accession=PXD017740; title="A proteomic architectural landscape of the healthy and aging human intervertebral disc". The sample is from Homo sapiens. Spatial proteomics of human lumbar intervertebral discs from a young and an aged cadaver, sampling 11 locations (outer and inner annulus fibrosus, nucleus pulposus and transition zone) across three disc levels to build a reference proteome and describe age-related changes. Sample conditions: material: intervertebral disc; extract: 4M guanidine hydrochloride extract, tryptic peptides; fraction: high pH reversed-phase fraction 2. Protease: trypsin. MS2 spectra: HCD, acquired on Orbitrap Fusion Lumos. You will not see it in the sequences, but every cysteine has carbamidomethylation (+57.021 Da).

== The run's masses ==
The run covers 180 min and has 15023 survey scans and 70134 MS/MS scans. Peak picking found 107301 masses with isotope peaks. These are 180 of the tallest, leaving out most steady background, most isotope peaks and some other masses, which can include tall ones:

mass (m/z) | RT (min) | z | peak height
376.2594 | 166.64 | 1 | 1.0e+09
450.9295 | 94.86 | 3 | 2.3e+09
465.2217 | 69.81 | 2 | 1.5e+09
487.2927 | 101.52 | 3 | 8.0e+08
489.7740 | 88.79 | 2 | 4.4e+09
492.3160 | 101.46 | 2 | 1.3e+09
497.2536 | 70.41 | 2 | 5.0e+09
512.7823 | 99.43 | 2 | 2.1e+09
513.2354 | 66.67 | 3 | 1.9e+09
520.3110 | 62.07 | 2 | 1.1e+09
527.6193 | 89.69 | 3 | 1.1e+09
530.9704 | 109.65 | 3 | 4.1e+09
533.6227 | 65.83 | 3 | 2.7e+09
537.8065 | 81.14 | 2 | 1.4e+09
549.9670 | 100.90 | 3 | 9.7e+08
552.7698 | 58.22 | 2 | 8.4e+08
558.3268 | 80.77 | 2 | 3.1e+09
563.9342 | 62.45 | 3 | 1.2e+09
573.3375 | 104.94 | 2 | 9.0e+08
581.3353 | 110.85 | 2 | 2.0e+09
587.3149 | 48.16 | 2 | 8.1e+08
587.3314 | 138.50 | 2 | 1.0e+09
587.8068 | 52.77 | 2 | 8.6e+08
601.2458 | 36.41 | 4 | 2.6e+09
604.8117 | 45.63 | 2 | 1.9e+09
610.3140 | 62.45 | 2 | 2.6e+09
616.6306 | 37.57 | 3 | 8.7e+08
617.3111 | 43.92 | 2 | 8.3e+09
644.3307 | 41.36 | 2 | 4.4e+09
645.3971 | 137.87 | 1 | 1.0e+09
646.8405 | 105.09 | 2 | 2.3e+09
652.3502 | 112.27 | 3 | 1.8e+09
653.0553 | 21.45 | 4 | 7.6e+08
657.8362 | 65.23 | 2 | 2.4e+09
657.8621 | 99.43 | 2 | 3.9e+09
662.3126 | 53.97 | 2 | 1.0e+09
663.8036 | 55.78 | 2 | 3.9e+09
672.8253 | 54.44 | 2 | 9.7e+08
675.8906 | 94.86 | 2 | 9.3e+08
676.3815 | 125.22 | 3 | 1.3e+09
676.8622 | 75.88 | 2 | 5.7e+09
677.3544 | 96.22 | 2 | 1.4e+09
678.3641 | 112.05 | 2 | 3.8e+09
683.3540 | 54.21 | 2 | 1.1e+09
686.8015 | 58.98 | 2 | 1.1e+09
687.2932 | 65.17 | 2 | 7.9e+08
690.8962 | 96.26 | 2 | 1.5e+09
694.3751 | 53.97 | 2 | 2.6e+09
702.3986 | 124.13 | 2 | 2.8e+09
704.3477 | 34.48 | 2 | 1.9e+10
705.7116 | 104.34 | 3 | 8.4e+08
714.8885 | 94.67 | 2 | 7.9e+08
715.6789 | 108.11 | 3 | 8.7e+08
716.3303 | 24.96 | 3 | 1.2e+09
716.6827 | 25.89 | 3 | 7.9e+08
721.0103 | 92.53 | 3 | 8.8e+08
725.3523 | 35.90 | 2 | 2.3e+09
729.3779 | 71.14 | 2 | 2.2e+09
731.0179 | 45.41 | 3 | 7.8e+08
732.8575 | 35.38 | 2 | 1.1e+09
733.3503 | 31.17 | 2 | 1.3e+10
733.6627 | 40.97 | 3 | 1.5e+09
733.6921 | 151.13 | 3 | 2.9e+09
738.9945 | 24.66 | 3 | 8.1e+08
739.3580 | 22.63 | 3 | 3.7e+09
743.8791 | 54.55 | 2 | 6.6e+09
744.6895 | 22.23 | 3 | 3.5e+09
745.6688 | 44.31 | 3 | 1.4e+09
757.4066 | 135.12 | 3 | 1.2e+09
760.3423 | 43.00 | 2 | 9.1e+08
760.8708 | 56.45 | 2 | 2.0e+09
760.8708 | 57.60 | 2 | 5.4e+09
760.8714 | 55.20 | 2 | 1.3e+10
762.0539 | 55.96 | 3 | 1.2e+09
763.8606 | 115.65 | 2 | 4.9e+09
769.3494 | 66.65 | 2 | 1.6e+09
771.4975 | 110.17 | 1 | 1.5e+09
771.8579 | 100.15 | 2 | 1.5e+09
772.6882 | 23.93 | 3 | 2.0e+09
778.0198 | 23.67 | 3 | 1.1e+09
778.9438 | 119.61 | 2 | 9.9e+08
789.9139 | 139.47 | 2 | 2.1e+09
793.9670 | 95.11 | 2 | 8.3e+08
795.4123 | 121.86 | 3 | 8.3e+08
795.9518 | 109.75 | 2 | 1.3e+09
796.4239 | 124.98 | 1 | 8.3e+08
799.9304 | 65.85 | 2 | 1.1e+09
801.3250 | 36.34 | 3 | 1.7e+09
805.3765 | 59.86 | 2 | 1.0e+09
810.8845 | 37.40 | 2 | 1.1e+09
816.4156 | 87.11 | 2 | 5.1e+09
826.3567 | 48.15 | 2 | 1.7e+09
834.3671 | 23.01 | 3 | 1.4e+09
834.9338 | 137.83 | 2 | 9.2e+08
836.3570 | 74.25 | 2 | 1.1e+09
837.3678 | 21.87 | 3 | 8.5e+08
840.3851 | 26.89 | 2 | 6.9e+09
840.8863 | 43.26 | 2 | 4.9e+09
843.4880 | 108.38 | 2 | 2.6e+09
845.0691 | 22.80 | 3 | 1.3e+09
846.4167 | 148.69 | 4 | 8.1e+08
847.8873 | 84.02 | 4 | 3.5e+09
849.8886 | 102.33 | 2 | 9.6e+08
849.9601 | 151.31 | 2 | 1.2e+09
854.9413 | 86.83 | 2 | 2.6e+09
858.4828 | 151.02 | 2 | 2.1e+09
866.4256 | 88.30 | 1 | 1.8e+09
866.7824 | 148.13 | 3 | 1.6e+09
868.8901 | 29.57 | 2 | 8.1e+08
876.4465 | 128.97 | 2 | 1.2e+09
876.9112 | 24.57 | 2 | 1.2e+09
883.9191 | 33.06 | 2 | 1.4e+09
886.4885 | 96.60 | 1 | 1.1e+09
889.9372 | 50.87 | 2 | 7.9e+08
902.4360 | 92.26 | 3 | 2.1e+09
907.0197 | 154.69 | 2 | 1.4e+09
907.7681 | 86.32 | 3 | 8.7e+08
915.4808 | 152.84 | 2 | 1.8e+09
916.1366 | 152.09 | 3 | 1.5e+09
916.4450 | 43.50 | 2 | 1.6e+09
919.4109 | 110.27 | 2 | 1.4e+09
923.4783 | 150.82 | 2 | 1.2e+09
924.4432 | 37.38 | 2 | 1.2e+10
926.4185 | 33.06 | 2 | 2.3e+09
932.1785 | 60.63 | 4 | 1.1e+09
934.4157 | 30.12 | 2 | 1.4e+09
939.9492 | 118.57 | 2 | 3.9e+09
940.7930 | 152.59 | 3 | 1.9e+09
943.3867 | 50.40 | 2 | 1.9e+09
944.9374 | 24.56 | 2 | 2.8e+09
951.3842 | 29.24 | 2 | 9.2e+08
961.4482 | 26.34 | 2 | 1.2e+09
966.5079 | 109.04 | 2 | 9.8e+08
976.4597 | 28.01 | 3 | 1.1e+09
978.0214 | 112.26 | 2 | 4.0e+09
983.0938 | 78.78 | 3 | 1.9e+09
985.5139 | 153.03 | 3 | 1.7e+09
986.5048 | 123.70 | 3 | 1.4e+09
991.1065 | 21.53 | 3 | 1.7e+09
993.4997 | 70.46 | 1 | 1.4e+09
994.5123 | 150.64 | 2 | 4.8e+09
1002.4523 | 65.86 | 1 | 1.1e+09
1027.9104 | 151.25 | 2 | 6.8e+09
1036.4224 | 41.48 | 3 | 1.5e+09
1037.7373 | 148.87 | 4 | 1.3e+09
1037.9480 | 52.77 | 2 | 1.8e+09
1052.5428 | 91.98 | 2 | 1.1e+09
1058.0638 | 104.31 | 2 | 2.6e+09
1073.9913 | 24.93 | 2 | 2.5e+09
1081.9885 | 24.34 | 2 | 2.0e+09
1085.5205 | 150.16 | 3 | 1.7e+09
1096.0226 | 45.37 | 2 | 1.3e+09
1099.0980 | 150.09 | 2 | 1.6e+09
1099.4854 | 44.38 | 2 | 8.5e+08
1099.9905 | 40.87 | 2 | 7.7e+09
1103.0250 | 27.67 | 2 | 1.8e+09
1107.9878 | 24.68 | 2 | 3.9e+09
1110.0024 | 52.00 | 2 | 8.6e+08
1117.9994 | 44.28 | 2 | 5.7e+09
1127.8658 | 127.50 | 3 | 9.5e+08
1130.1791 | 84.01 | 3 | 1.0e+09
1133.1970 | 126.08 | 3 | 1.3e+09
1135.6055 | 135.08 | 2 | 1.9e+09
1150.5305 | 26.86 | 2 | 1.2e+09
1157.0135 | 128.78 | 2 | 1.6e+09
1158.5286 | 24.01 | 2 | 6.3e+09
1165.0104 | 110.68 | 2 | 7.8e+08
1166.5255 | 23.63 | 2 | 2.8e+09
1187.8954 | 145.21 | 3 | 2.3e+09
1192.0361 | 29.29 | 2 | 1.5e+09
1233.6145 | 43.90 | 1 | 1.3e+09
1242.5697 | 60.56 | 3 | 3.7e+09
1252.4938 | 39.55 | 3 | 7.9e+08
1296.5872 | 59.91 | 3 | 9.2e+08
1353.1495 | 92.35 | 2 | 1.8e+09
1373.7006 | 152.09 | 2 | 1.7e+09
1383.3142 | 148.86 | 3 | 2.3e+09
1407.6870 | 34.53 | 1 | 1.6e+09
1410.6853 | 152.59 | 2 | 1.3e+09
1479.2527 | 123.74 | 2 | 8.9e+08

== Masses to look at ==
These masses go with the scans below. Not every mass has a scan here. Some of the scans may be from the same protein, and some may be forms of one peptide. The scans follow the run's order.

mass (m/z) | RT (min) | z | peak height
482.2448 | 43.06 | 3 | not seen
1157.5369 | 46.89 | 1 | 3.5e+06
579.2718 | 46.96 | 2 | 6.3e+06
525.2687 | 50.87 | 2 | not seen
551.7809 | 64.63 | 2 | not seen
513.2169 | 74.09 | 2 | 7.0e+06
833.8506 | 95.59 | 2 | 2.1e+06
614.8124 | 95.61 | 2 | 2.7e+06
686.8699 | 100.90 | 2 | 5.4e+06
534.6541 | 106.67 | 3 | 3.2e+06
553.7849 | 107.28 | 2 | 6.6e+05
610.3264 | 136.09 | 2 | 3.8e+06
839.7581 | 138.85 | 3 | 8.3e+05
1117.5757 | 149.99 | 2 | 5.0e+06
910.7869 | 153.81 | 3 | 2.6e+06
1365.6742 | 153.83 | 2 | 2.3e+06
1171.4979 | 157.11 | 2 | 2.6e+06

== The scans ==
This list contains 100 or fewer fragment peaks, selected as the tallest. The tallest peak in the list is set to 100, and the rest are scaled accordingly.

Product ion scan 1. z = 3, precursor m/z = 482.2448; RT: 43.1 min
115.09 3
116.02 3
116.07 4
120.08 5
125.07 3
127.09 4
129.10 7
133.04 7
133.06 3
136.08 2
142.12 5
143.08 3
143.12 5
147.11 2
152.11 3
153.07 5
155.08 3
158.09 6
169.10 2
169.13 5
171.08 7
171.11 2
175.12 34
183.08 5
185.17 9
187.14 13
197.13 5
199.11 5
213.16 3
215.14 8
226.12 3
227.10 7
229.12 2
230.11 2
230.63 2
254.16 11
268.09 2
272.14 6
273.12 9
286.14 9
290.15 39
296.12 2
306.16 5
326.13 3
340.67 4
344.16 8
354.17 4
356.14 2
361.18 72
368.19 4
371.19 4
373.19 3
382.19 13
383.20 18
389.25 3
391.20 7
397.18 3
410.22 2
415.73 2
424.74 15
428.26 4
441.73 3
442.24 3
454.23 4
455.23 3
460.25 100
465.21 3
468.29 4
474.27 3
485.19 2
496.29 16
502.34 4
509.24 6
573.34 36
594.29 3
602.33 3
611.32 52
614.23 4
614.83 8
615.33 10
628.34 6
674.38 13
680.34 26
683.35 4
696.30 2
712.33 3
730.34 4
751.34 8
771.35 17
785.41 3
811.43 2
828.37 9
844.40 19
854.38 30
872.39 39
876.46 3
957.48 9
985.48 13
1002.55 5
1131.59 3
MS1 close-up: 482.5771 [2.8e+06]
Fragment matches:
ion	m/z
y1 +R	175.12
y2 +N[Deamidated]	290.15
y3 +A	361.18
y4 +V	460.25
y4^2	230.63
y5 +L	573.34
y6 +T	674.38
b2 +RP	254.16
b3 +E	383.20
b4 +I	496.29
b5 +D	611.32
b5^2	306.16
b6 +C	771.35
b7 +T	872.39
b8 +L	985.48
y1-17	158.09
y2-18	272.14
y2-17	273.12
y3-17	344.16
b5-17	594.29
b7-18	854.38
a4	468.29
a7	844.40
a8	957.48
int. VA-28	143.12
int. VA	171.11
int. LV-28	185.17
int. TL-28	187.14
int. TL-18	197.13
int. PE-28	199.11
int. LV	213.16
int. TL	215.14
int. PE	227.10
int. ID	229.12
int. VAN[Deamidated]	286.14
C(cam) immonium	133.04
Proposed sequence: RPEIDCTLVAN[Deamidated]R
Estimated probability: 99%
Other contenders: none

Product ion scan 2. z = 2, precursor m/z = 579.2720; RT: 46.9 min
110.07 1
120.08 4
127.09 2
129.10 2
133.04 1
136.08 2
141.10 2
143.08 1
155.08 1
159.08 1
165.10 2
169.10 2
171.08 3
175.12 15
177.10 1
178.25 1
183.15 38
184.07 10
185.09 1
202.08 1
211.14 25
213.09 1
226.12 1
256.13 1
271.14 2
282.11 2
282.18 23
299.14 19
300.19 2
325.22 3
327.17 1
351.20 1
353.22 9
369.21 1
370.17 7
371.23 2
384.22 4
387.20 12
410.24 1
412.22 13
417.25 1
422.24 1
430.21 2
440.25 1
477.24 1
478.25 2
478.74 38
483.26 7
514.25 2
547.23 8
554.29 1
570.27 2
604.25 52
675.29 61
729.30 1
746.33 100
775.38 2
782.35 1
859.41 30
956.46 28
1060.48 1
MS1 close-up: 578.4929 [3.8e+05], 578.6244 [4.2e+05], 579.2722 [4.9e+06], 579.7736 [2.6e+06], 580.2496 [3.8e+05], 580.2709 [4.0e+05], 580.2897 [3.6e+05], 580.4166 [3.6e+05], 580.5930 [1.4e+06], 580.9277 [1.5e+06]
Fragment matches:
ion	m/z
y1 +R	175.12
y3 +PD	387.20
y4 +C	547.23
y5 +G	604.25
y6 +A	675.29
y7 +A	746.33
y8 +L	859.41
y8^2	430.21
y9 +P	956.46
y9^2	478.74
y10^2 +A	514.25
b2 +[Carbamyl]-SA	202.08
b3 +P	299.14
b4 +L	412.22
b5 +A	483.26
b6 +A	554.29
y3-17	370.17
y7-17	729.30
b2-18	184.07
a3	271.14
a4	384.22
p-18^2	570.27
int. AP-28	141.10
int. AA	143.08
int. AP	169.10
int. PL-28	183.15
int. PD-28	185.09
int. PL	211.14
int. PD	213.09
int. APL	282.18
int. APLA	353.22
int. PLAAG	410.24
C(cam) immonium	133.04
Proposed sequence: [Carbamyl]-SAPLAAGCPDR
Estimated probability: 90%
Other contenders: none

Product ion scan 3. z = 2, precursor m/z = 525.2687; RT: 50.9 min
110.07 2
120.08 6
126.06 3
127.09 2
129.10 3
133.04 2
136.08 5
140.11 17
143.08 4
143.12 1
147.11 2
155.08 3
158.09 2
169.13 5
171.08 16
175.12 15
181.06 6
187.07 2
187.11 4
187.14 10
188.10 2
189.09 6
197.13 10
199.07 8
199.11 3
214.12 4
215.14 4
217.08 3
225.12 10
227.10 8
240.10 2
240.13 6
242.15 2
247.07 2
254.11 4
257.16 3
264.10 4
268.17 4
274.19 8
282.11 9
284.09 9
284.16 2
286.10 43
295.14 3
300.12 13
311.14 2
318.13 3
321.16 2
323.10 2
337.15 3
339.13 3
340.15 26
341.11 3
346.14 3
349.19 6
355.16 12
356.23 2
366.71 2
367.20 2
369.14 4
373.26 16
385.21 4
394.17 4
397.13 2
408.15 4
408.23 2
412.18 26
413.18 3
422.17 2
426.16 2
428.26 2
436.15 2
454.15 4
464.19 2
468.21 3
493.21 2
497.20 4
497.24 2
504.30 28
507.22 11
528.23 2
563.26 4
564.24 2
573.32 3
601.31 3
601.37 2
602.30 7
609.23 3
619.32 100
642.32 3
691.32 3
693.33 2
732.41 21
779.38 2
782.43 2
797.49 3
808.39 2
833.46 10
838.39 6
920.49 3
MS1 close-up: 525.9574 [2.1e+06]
Fragment matches:
ion	m/z
y1 +R	175.12
y2 +V	274.19
y3 +V	373.26
y4 +M	504.30
y5 +N[Deamidated]	619.32
y6 +L	732.41
y6^2	366.71
y7 +T	833.46
y8 +S	920.49
b2 +ES	217.08
b3 +T	318.13
y1-17	158.09
y2-17	257.16
y3-17	356.23
y5-17	602.30
y7-18^2	408.23
b2-18	199.07
b3-18	300.12
b5-18	528.23
a2	189.09
int. N[Deamidated]MV	346.14
Proposed sequence: ESTLN[Deamidated]MVVR
Estimated probability: 99%
Other contenders: none

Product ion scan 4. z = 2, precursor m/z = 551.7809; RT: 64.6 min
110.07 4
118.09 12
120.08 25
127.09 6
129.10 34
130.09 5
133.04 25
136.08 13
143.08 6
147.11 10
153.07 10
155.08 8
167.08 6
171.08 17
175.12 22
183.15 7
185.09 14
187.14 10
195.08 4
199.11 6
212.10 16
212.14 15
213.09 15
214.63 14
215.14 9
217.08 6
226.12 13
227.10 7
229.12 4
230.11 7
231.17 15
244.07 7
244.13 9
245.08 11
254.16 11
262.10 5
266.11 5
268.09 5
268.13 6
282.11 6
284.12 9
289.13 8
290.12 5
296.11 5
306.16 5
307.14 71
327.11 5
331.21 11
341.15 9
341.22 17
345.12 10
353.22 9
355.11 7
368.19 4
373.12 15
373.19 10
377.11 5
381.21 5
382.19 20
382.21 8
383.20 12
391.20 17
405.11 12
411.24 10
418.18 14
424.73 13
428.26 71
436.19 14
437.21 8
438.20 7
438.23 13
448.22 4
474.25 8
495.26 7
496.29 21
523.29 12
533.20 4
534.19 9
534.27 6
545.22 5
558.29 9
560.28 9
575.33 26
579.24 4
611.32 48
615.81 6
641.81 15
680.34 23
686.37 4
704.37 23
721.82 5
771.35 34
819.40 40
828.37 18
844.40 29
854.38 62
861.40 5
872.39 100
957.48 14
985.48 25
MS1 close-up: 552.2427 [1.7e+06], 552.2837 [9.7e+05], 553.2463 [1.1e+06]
Against scan 1, this peptide measures about 342.17 Da lighter. Shared peaks include that scan's b2, b3, b4, b5, b5^2, b6, b7 and b8. Shifted by that mass: scan 1's y4 to 118.09 (y1 here), y5 to 231.17 (y2 here).
Fragment matches:
ion	m/z
y1 +V	118.09
y2 +L	231.17
b2 +RP	254.16
b3 +E	383.20
b4 +I	496.29
b5 +D	611.32
b5^2	306.16
b6 +C	771.35
b7 +T	872.39
b8 +L	985.48
b7-18	854.38
a7	844.40
a8	957.48
int. DCT	377.11
C(cam) immonium	133.04
Proposed sequence: RPEIDCTLV
Estimated probability: 99%
Other contenders: none

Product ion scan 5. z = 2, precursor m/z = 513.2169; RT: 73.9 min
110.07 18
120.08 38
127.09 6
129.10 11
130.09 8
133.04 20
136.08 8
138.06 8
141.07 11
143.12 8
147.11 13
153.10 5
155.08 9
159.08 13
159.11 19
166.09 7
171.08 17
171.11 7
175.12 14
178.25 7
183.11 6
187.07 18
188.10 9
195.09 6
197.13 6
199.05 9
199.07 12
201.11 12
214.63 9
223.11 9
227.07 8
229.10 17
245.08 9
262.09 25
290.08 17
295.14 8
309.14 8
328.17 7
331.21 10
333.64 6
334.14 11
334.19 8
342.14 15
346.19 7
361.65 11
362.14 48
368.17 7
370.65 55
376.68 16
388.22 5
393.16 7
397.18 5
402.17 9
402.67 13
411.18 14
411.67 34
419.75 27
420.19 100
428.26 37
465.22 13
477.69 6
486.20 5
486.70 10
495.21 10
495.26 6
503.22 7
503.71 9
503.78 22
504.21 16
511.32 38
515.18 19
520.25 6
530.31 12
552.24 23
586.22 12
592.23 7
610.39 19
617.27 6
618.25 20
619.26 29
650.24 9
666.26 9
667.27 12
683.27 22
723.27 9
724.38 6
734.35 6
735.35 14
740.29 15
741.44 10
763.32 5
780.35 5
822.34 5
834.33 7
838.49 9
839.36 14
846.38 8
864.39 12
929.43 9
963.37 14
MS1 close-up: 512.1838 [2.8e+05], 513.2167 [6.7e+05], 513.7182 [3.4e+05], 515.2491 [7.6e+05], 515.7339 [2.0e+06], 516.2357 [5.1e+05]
Fragment matches: no ion series assigned
Proposed sequence: unknown

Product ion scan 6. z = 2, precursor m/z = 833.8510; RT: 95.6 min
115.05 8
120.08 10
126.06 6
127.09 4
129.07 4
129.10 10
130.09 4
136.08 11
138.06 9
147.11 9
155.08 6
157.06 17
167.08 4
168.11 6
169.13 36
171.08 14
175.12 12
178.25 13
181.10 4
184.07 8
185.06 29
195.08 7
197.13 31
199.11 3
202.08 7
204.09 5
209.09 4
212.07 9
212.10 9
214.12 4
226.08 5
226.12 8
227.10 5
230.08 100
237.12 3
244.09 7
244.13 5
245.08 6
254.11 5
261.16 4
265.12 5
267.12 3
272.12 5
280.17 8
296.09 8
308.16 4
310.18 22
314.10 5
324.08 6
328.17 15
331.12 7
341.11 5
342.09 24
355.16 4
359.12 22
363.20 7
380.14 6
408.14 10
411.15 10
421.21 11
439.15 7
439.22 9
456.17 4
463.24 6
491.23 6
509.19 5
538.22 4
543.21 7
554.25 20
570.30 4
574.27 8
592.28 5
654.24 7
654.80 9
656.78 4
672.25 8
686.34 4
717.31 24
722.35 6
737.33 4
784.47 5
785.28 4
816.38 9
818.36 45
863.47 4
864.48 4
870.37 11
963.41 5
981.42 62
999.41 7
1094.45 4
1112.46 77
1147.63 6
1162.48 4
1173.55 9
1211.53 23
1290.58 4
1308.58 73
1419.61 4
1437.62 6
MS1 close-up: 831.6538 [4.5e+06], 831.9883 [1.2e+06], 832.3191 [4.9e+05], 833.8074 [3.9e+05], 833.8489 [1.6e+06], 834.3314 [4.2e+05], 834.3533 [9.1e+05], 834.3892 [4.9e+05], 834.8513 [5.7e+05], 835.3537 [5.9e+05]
Fragment matches:
ion	m/z
y1 +K	147.11
y2 +Y	310.18
y3 +E	439.22
y4 +D	554.25
y5 +Y	717.31
y6 +T	818.36
y7 +Y	981.42
y8 +M	1112.46
y9 +V	1211.53
y10 +P	1308.58
y10^2	654.80
y11 +E	1437.62
b2 +NN[Deamidated]	230.08
b3 +E	359.12
b4 +P	456.17
y1-18	129.10
y1-17	130.09
y3-18	421.21
y7-18	963.41
y8-18	1094.45
y10-18	1290.58
y11-18	1419.61
b2-18	212.07
b3-18	341.11
b3-17	342.09
b4-17	439.15
b5-17	538.22
a2	202.08
a3	331.12
int. PV-28	169.13
int. PV	197.13
int. EP-28	199.11
int. EP-18	209.09
int. EP	227.10
int. YT-28	237.12
int. N[Deamidated]E	245.08
int. YT	265.12
int. PVM	328.17
int. TYD	380.14
int. YDE	408.14
int. PVMY	491.23
int. TYDE	509.19
int. YTYD	543.21
int. PVMYT	592.28
Y immonium	136.08
Proposed sequence: NN[Deamidated]EPVMYTYDEYK
Estimated probability: 90%
Other contenders: N[Deamidated]NEPVMYTYDEYK, 10%

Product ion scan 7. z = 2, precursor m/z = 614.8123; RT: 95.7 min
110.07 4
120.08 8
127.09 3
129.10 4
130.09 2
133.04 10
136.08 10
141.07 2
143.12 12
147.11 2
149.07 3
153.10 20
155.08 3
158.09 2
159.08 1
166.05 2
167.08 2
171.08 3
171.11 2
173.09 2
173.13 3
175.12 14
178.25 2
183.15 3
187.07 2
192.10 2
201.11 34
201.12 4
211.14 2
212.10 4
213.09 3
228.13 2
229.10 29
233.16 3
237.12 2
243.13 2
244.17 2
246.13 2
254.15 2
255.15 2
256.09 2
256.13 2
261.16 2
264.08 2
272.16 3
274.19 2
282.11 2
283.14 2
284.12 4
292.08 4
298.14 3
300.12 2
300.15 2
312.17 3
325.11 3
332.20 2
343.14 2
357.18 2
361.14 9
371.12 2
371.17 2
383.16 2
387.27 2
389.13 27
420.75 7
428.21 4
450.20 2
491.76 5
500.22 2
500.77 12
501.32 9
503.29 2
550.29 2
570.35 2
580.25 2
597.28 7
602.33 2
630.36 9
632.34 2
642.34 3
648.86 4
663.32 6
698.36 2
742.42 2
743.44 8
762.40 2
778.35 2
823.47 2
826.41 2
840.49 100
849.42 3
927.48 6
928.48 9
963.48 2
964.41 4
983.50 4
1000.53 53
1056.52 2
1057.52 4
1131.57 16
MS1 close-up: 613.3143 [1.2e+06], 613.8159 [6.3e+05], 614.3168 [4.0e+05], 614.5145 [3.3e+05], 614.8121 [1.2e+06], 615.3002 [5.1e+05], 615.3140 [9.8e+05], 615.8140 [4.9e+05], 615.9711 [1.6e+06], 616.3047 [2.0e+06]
Fragment matches:
ion	m/z
y1 +R	175.12
y2 +V	274.19
y3 +L	387.27
y4 +N	501.32
y5 +E	630.36
y6 +L	743.44
y7 +P	840.49
y7^2	420.75
y8 +C	1000.53
y8^2	500.77
y9 +M	1131.57
b2 +PM	229.10
b3 +C	389.13
y1-17	158.09
y7-17	823.47
y8-17	983.50
y8-18^2	491.76
b3-18	371.12
a2	201.11
a3	361.14
int. PL-28	183.15
int. PL	211.14
int. NL	228.13
int. LE	243.13
int. MC-28	264.08
int. MC	292.08
int. LEN	357.18
int. CPL	371.17
int. CPLE	500.22
C(cam) immonium	133.04
Proposed sequence: PMCPLENLVR
Estimated probability: 99%
Other contenders: none

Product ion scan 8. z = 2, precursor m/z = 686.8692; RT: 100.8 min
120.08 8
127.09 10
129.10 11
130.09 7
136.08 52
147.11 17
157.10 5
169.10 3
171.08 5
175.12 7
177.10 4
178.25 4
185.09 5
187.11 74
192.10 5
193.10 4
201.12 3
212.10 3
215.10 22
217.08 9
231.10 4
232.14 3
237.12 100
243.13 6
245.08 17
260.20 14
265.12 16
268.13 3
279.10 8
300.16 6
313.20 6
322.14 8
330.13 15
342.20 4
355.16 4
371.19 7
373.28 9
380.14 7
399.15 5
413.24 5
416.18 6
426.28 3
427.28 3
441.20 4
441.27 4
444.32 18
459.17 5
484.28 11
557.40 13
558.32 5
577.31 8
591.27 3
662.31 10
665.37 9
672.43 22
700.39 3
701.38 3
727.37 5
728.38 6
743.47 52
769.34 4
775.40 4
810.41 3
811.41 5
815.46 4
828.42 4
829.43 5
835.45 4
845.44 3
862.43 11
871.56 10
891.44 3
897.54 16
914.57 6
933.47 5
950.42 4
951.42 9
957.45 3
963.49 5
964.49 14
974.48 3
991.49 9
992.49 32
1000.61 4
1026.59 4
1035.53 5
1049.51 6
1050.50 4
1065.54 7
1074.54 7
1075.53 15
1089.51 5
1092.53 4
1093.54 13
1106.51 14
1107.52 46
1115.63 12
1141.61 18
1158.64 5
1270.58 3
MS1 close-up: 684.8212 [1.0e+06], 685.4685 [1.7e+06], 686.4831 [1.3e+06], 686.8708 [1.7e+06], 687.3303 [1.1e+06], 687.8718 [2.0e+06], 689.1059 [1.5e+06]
Fragment matches:
ion	m/z
y1 +K	147.11
y2 +I	260.20
y3 +L	373.28
y4 +A	444.32
y5 +I	557.40
y6 +D	672.43
y7 +A	743.47
y8 +K[Carbamyl]	914.57
y10 +DE	1158.64
b2 +DV	215.10
b3 +D	330.13
b4 +E	459.17
y1-18	129.10
y1-17	130.09
y8-17	897.54
y9-17	1026.59
y10-17	1141.61
a2	187.11
int. ADI	300.16
int. ADIA	371.19
int. DIAL	413.24
int. DEK[Carbamyl]	416.18
Proposed sequence: DVDEK[Carbamyl]ADIALIK
Estimated probability: 90%
Other contenders: none

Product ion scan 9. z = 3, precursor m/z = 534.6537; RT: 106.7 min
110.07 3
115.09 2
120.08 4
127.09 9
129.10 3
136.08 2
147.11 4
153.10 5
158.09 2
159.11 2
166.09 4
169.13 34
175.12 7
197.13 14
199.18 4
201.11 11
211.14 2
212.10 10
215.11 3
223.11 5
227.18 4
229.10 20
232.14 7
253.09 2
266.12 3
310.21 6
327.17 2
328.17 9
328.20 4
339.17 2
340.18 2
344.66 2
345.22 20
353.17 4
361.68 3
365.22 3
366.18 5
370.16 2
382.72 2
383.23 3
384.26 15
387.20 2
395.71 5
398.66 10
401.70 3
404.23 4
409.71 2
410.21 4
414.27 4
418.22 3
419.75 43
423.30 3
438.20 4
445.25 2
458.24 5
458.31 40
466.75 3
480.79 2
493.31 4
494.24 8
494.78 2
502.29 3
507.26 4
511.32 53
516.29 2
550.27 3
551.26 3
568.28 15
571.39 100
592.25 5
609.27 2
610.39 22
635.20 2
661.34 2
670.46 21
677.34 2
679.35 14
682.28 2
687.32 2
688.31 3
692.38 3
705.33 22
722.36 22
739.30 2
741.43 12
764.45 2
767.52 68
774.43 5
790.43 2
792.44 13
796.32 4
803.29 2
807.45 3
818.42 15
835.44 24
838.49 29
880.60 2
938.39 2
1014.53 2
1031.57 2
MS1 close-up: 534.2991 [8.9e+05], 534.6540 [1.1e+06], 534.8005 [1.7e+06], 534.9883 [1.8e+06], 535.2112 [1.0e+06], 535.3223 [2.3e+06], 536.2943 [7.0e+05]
Fragment matches:
ion	m/z
y1 +R	175.12
y2 +G	232.14
y3 +L	345.22
y4 +L	458.31
y5 +L	571.39
y6 +V	670.46
y7 +P	767.52
y7^2	384.26
y8 +L	880.60
b3 +IDH	366.18
b4 +Q	494.24
b5 +G	551.26
b6 +K[Carbamyl]	722.36
b6^2	361.68
b7 +L	835.44
b7^2	418.22
b8^2 +P	466.75
b9 +V	1031.57
b9^2	516.29
y1-17	158.09
y2-17	215.11
y3-17	328.20
b6-17	705.33
b6-17^2	353.17
b7-17	818.42
b7-17^2	409.71
b8-17^2	458.24
b9-17	1014.53
a7	807.45
int. PV-28	169.13
int. PV	197.13
int. LL-28	199.18
int. LP	211.14
int. LL	227.18
int. DH	253.09
int. HQ	266.12
int. LPV	310.21
int. LPVL	423.30
H immonium	110.07
Proposed sequence: IDHQGK[Carbamyl]LPVLLLGR
Estimated probability: 90%
Other contenders: none

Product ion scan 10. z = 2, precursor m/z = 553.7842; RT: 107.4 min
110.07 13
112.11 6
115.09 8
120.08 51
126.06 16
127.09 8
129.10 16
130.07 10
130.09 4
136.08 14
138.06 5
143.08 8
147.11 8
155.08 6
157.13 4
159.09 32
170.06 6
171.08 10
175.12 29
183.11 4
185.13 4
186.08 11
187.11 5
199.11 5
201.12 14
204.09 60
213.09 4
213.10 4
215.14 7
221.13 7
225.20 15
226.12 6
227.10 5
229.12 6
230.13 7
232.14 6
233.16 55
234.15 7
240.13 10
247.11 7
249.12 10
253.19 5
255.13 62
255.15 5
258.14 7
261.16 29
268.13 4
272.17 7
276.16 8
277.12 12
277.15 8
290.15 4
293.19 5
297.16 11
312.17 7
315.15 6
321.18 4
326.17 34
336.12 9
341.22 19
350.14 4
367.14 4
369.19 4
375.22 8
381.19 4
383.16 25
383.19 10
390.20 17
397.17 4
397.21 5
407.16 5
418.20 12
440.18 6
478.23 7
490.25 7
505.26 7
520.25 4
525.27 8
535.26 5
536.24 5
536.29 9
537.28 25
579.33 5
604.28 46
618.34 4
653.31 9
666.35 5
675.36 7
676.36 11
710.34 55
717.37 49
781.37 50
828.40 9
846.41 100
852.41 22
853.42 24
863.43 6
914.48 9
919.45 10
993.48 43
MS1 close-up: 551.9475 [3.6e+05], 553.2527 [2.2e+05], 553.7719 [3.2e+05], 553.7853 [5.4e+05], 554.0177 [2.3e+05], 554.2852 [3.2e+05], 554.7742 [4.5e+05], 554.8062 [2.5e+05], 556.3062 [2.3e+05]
Fragment matches:
ion	m/z
y1 +R	175.12
y2 +D	290.15
y3 +Q	418.20
y4 +W	604.28
y5 +L	717.37
y6 +E	846.41
y7 +F	993.48
b2 +IF	261.16
b3 +E	390.20
y6-18	828.40
a2	233.16
F immonium	120.08
W immonium	159.09
Proposed sequence: IFELWQDR
Estimated probability: 99%
Other contenders: none

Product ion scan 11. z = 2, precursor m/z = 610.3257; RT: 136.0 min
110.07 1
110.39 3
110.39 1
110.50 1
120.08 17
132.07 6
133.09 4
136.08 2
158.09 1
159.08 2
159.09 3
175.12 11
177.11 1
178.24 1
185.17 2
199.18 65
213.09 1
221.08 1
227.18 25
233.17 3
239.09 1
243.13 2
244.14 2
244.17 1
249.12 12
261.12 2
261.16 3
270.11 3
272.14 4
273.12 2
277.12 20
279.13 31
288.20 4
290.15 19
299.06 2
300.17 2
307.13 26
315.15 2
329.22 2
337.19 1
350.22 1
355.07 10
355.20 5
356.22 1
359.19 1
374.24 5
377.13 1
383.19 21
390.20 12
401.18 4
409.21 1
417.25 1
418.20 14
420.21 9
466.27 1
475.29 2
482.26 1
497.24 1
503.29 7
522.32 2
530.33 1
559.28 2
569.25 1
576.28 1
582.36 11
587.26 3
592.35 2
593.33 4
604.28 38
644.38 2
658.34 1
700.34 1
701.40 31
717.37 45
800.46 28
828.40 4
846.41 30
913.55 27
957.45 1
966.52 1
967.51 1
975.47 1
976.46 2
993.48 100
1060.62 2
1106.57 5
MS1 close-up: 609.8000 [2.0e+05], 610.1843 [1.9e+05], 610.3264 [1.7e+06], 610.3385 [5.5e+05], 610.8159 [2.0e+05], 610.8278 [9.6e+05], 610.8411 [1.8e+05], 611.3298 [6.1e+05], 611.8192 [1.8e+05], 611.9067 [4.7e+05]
Against scan 10, the neutral mass is about 113.08 Da heavier. Recurring here: that scan's y1, y2, y3, y4, y5, y6 and y7. Shifted by that mass: scan 10's b2 to 374.24 (b3 here), b3 to 503.29 (b4 here).
Fragment matches:
ion	m/z
y1 +R	175.12
y2 +D	290.15
y3 +Q	418.20
y4 +W	604.28
y5 +L	717.37
y5^2	359.19
y6 +E	846.41
y7 +F	993.48
y7^2	497.24
y8 +I	1106.57
b2 +LI	227.18
b3 +F	374.24
b4 +E	503.29
y1-17	158.09
y2-18	272.14
y2-17	273.12
y3-17	401.18
y4-17	587.26
y5-17	700.34
y6-18	828.40
y7-18	975.47
y7-17	976.46
a2	199.18
a4	475.29
int. IF-28	233.17
int. EL	243.13
int. FE-28	249.12
int. IF	261.16
int. FE	277.12
int. LW	300.17
int. WQ	315.15
int. IFE	390.20
int. FELW	576.28
F immonium	120.08
W immonium	159.09
Proposed sequence: LIFELWQDR
Estimated probability: 99%
Other contenders: none

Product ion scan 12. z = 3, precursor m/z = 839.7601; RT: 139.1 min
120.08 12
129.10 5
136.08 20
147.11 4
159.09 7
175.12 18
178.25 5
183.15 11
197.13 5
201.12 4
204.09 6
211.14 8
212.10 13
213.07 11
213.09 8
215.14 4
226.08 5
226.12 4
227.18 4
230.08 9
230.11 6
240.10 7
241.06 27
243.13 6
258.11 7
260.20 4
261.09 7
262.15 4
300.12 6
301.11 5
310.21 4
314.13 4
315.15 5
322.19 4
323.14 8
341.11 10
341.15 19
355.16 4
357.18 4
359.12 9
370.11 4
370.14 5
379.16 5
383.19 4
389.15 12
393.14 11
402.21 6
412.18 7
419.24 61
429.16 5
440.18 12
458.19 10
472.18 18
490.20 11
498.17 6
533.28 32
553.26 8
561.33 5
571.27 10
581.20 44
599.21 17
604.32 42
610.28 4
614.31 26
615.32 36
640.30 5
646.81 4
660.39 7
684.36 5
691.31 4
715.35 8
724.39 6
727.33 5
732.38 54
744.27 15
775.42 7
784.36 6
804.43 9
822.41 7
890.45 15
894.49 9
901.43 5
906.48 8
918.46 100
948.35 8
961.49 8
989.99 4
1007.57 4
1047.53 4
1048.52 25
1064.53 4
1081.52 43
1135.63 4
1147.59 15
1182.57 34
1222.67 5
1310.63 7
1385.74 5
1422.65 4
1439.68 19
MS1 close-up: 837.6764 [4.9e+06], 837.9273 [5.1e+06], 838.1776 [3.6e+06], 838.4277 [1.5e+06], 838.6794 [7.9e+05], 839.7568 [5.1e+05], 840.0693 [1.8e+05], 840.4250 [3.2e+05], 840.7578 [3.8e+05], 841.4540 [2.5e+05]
Fragment matches:
ion	m/z
y1 +K	147.11
y2 +I	260.20
y5 +SDV	561.33
y6 +V	660.39
y7 +D	775.42
y8 +N[Deamidated]	890.45
y9 +A	961.49
y10 +S	1048.52
y11 +V	1147.59
b3 +END	359.12
b4 +V	458.19
b5 +I	571.27
b6 +I	684.36
y1-18	129.10
y6-17^2	322.19
y12-17^2	615.32
b2-18	226.08
b3-18	341.11
b4-18	440.18
b5-18	553.26
Proposed sequence: ENDVIISIN[Deamidated]GQSVVSAN[Deamidated]DVSDVIK
Estimated probability: 70%
Other contenders: ENDVIISINGQSVVSAN[Deamidated]DVSDVIK via the M+1 peak, 15%; ENDVIISINGQ[Deamidated]SVVSAN[Deamidated]DVSDVIK, 5%

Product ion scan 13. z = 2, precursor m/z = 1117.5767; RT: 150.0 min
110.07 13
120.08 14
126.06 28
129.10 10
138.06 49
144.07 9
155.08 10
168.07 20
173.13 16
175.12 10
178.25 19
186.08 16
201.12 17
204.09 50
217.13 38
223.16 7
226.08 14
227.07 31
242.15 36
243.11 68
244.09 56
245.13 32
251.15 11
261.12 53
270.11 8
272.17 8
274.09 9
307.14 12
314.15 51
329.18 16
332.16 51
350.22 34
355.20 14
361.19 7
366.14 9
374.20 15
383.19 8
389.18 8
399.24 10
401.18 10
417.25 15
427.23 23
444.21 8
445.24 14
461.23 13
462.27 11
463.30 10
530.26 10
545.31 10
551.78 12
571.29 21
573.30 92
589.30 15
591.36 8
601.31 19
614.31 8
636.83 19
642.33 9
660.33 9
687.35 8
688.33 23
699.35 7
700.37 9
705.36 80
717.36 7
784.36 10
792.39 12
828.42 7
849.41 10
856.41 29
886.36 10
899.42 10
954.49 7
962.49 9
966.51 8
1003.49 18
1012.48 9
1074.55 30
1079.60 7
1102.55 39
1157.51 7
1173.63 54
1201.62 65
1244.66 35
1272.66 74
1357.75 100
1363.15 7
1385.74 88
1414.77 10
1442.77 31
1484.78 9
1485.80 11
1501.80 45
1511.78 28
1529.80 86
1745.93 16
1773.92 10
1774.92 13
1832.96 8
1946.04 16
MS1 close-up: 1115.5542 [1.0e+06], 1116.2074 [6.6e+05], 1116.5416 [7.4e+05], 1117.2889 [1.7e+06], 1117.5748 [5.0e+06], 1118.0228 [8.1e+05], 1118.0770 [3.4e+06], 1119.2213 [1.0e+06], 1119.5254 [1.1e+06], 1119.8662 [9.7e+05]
Fragment matches:
ion	m/z
y2 +QN	261.12
y3 +L	374.20
y4 +S	461.23
y6 +PF	705.36
y7 +S	792.39
y8 +G	849.41
y9 +I	962.49
b5	573.30
b8 +PGE	856.41
b9 +F	1003.49
b10 +V	1102.55
b10^2	551.78
b11 +V	1201.62
b11^2	601.31
b12 +A	1272.66
b12^2	636.83
b13 +I	1385.74
b14 +G	1442.77
b15 +S	1529.80
b17 +PF	1773.92
y2-18	243.11
y2-17	244.09
y4-17	444.21
y6-18	687.35
y6-17	688.33
b15-18	1511.78
a5	545.31
a8	828.42
a10	1074.55
a11	1173.63
a12	1244.66
a13	1357.75
a14	1414.77
a15	1501.80
a17	1745.93
int. AIG	242.15
int. SPF-18	314.15
int. SLQ	329.18
int. SPF	332.16
int. IGSP	355.20
int. GSPF	389.18
int. ELR	399.24
int. FVVA	417.25
int. PFSL	445.24
int. PGEFV	530.26
F immonium	120.08
b17+i	1774.92
Proposed sequence: SSELRPGEFVVAIGSPFSLQN
Estimated probability: 99%
Other contenders: none

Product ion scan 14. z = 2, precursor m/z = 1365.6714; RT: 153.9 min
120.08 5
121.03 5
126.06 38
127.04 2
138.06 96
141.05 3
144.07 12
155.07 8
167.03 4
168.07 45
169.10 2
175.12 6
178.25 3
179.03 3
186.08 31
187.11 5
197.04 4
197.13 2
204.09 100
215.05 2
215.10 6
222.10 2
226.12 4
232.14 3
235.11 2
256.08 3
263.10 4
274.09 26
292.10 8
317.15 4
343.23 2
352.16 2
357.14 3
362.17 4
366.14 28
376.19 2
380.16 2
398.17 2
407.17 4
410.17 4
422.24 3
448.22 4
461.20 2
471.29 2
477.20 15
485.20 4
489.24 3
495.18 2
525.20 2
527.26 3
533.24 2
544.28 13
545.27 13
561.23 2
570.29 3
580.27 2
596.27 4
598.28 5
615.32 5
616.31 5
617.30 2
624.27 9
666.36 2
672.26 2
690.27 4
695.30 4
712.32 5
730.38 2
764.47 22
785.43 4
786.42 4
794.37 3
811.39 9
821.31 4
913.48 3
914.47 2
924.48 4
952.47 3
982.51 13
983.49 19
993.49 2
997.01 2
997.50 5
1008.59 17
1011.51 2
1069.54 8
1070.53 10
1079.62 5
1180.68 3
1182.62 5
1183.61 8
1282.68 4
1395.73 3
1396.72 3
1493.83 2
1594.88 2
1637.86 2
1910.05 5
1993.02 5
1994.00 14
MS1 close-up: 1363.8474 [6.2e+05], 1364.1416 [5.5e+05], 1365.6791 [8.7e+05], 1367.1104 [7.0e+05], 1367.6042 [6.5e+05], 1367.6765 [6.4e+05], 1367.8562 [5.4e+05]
Fragment matches:
ion	m/z
y3 +PVK	343.23
y5 +GA	471.29
y8 +PPV	764.47
y10 +PF	1008.59
y11 +A	1079.62
y12 +T	1180.68
y15 +AEL	1493.83
y16 +T	1594.88
y19 +PAF	1910.05
b5	398.17
b6 +Y	561.23
b7 +E	690.27
b8 +M	821.31
b5-18	380.16
b7-18	672.26
a6	533.24
F immonium	120.08
Proposed sequence: N[Deamidated]GGPAYEMPAFTAELTAPFPPVGAPVK
Estimated probability: 85%
Other contenders: none

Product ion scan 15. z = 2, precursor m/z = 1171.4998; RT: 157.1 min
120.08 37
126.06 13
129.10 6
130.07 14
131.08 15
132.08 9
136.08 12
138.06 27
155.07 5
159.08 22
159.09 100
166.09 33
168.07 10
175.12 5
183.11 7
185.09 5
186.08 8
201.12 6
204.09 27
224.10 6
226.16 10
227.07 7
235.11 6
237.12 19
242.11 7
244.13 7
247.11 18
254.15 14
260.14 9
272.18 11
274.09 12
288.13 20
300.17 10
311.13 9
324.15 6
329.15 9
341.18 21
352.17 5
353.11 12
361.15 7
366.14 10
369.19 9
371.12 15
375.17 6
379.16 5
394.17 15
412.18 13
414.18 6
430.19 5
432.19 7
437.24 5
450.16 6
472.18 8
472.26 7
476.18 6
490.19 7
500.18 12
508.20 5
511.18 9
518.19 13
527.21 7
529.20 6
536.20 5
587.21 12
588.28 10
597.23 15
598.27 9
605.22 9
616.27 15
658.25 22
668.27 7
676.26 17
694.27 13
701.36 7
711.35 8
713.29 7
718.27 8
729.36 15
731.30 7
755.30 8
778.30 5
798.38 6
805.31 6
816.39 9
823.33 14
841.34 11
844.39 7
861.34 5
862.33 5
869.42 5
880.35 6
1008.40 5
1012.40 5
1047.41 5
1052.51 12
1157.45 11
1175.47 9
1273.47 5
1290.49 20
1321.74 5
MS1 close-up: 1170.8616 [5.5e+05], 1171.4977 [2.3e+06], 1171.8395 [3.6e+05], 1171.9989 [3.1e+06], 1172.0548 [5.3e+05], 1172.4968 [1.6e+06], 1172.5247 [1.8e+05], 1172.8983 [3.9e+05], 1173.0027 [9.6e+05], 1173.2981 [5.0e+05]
Fragment matches:
ion	m/z
y1 +F	166.09
y2 +A	237.12
y3 +S	324.15
y4 +L	437.24
y10	1052.51
b5	536.20
b7 +SA	694.27
b8 +F	841.34
b10 +GN	1012.40
b11 +Y	1175.47
b12 +D	1290.49
b2-18	227.07
b4-18	371.12
b5-18	518.19
b6-18	605.22
b7-18	676.26
b8-18	823.33
b9-18	880.35
b11-18	1157.45
b12-17	1273.47
a5	508.20
int. PSG-18	224.10
int. PSG	242.11
int. PSGS	329.15
int. STW	375.17
int. GSFS	379.16
int. PSGST	430.19
int. GSTW	432.19
int. GNYD	450.16
int. NYDP	490.19
int. PSGSTW	616.27
F immonium	120.08
Y immonium	136.08
W immonium	159.09
Proposed sequence: EDGSFSAFGNYDPSGSTWLSAF
Estimated probability: 90%
Other contenders: none

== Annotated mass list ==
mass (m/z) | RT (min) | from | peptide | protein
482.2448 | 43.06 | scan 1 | RPEIDCTLVAN[Deamidated]R | PXYLP1
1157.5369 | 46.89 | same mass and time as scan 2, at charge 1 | [Carbamyl]-SAPLAAGCPDR | HTRA1
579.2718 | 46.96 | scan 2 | [Carbamyl]-SAPLAAGCPDR | HTRA1
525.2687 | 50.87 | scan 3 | ESTLN[Deamidated]MVVR | HTRA1
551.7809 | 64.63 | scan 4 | RPEIDCTLV | PXYLP1
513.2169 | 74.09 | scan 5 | unknown | -
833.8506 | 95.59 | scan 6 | NN[Deamidated]EPVMYTYDEYK (site uncertain) | COL8A1
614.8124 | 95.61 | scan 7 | PMCPLENLVR | PXYLP1
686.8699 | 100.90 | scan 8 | DVDEK[Carbamyl]ADIALIK | HTRA1
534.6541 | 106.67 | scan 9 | IDHQGK[Carbamyl]LPVLLLGR | HTRA1
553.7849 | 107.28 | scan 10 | IFELWQDR | PXYLP1
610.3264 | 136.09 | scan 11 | LIFELWQDR | PXYLP1
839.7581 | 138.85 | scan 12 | ENDVIISIN[Deamidated]GQSVVSAN[Deamidated]DVSDVIK (modification uncertain) | HTRA1
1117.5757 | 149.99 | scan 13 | SSELRPGEFVVAIGSPFSLQN | HTRA1
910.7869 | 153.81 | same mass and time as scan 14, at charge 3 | N[Deamidated]GGPAYEMPAFTAELTAPFPPVGAPVK | COL8A1
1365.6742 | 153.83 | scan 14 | N[Deamidated]GGPAYEMPAFTAELTAPFPPVGAPVK | COL8A1
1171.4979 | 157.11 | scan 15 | EDGSFSAFGNYDPSGSTWLSAF | CD109

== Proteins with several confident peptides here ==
- Scans 1, 4, 7, 10 and 11: 5 peptides of 2-phosphoxylose phosphatase 1 (PXYLP1, Q8TE99). These scans cover residues 111-122, 403-411 and 445-454 of its 480 residues.
- Scans 2, 3, 8, 9, 12 and 13: 6 peptides of Serine protease HTRA1 (HTRA1, Q92743). These scans cover residues 30-40, 244-290, 430-453 and 455-463 of its 480 residues.
- Scans 6 and 14: 2 peptides of Collagen alpha-1(VIII) chain (COL8A1, P27658). These scans cover residues 608-634 and 681-693 of its 744 residues.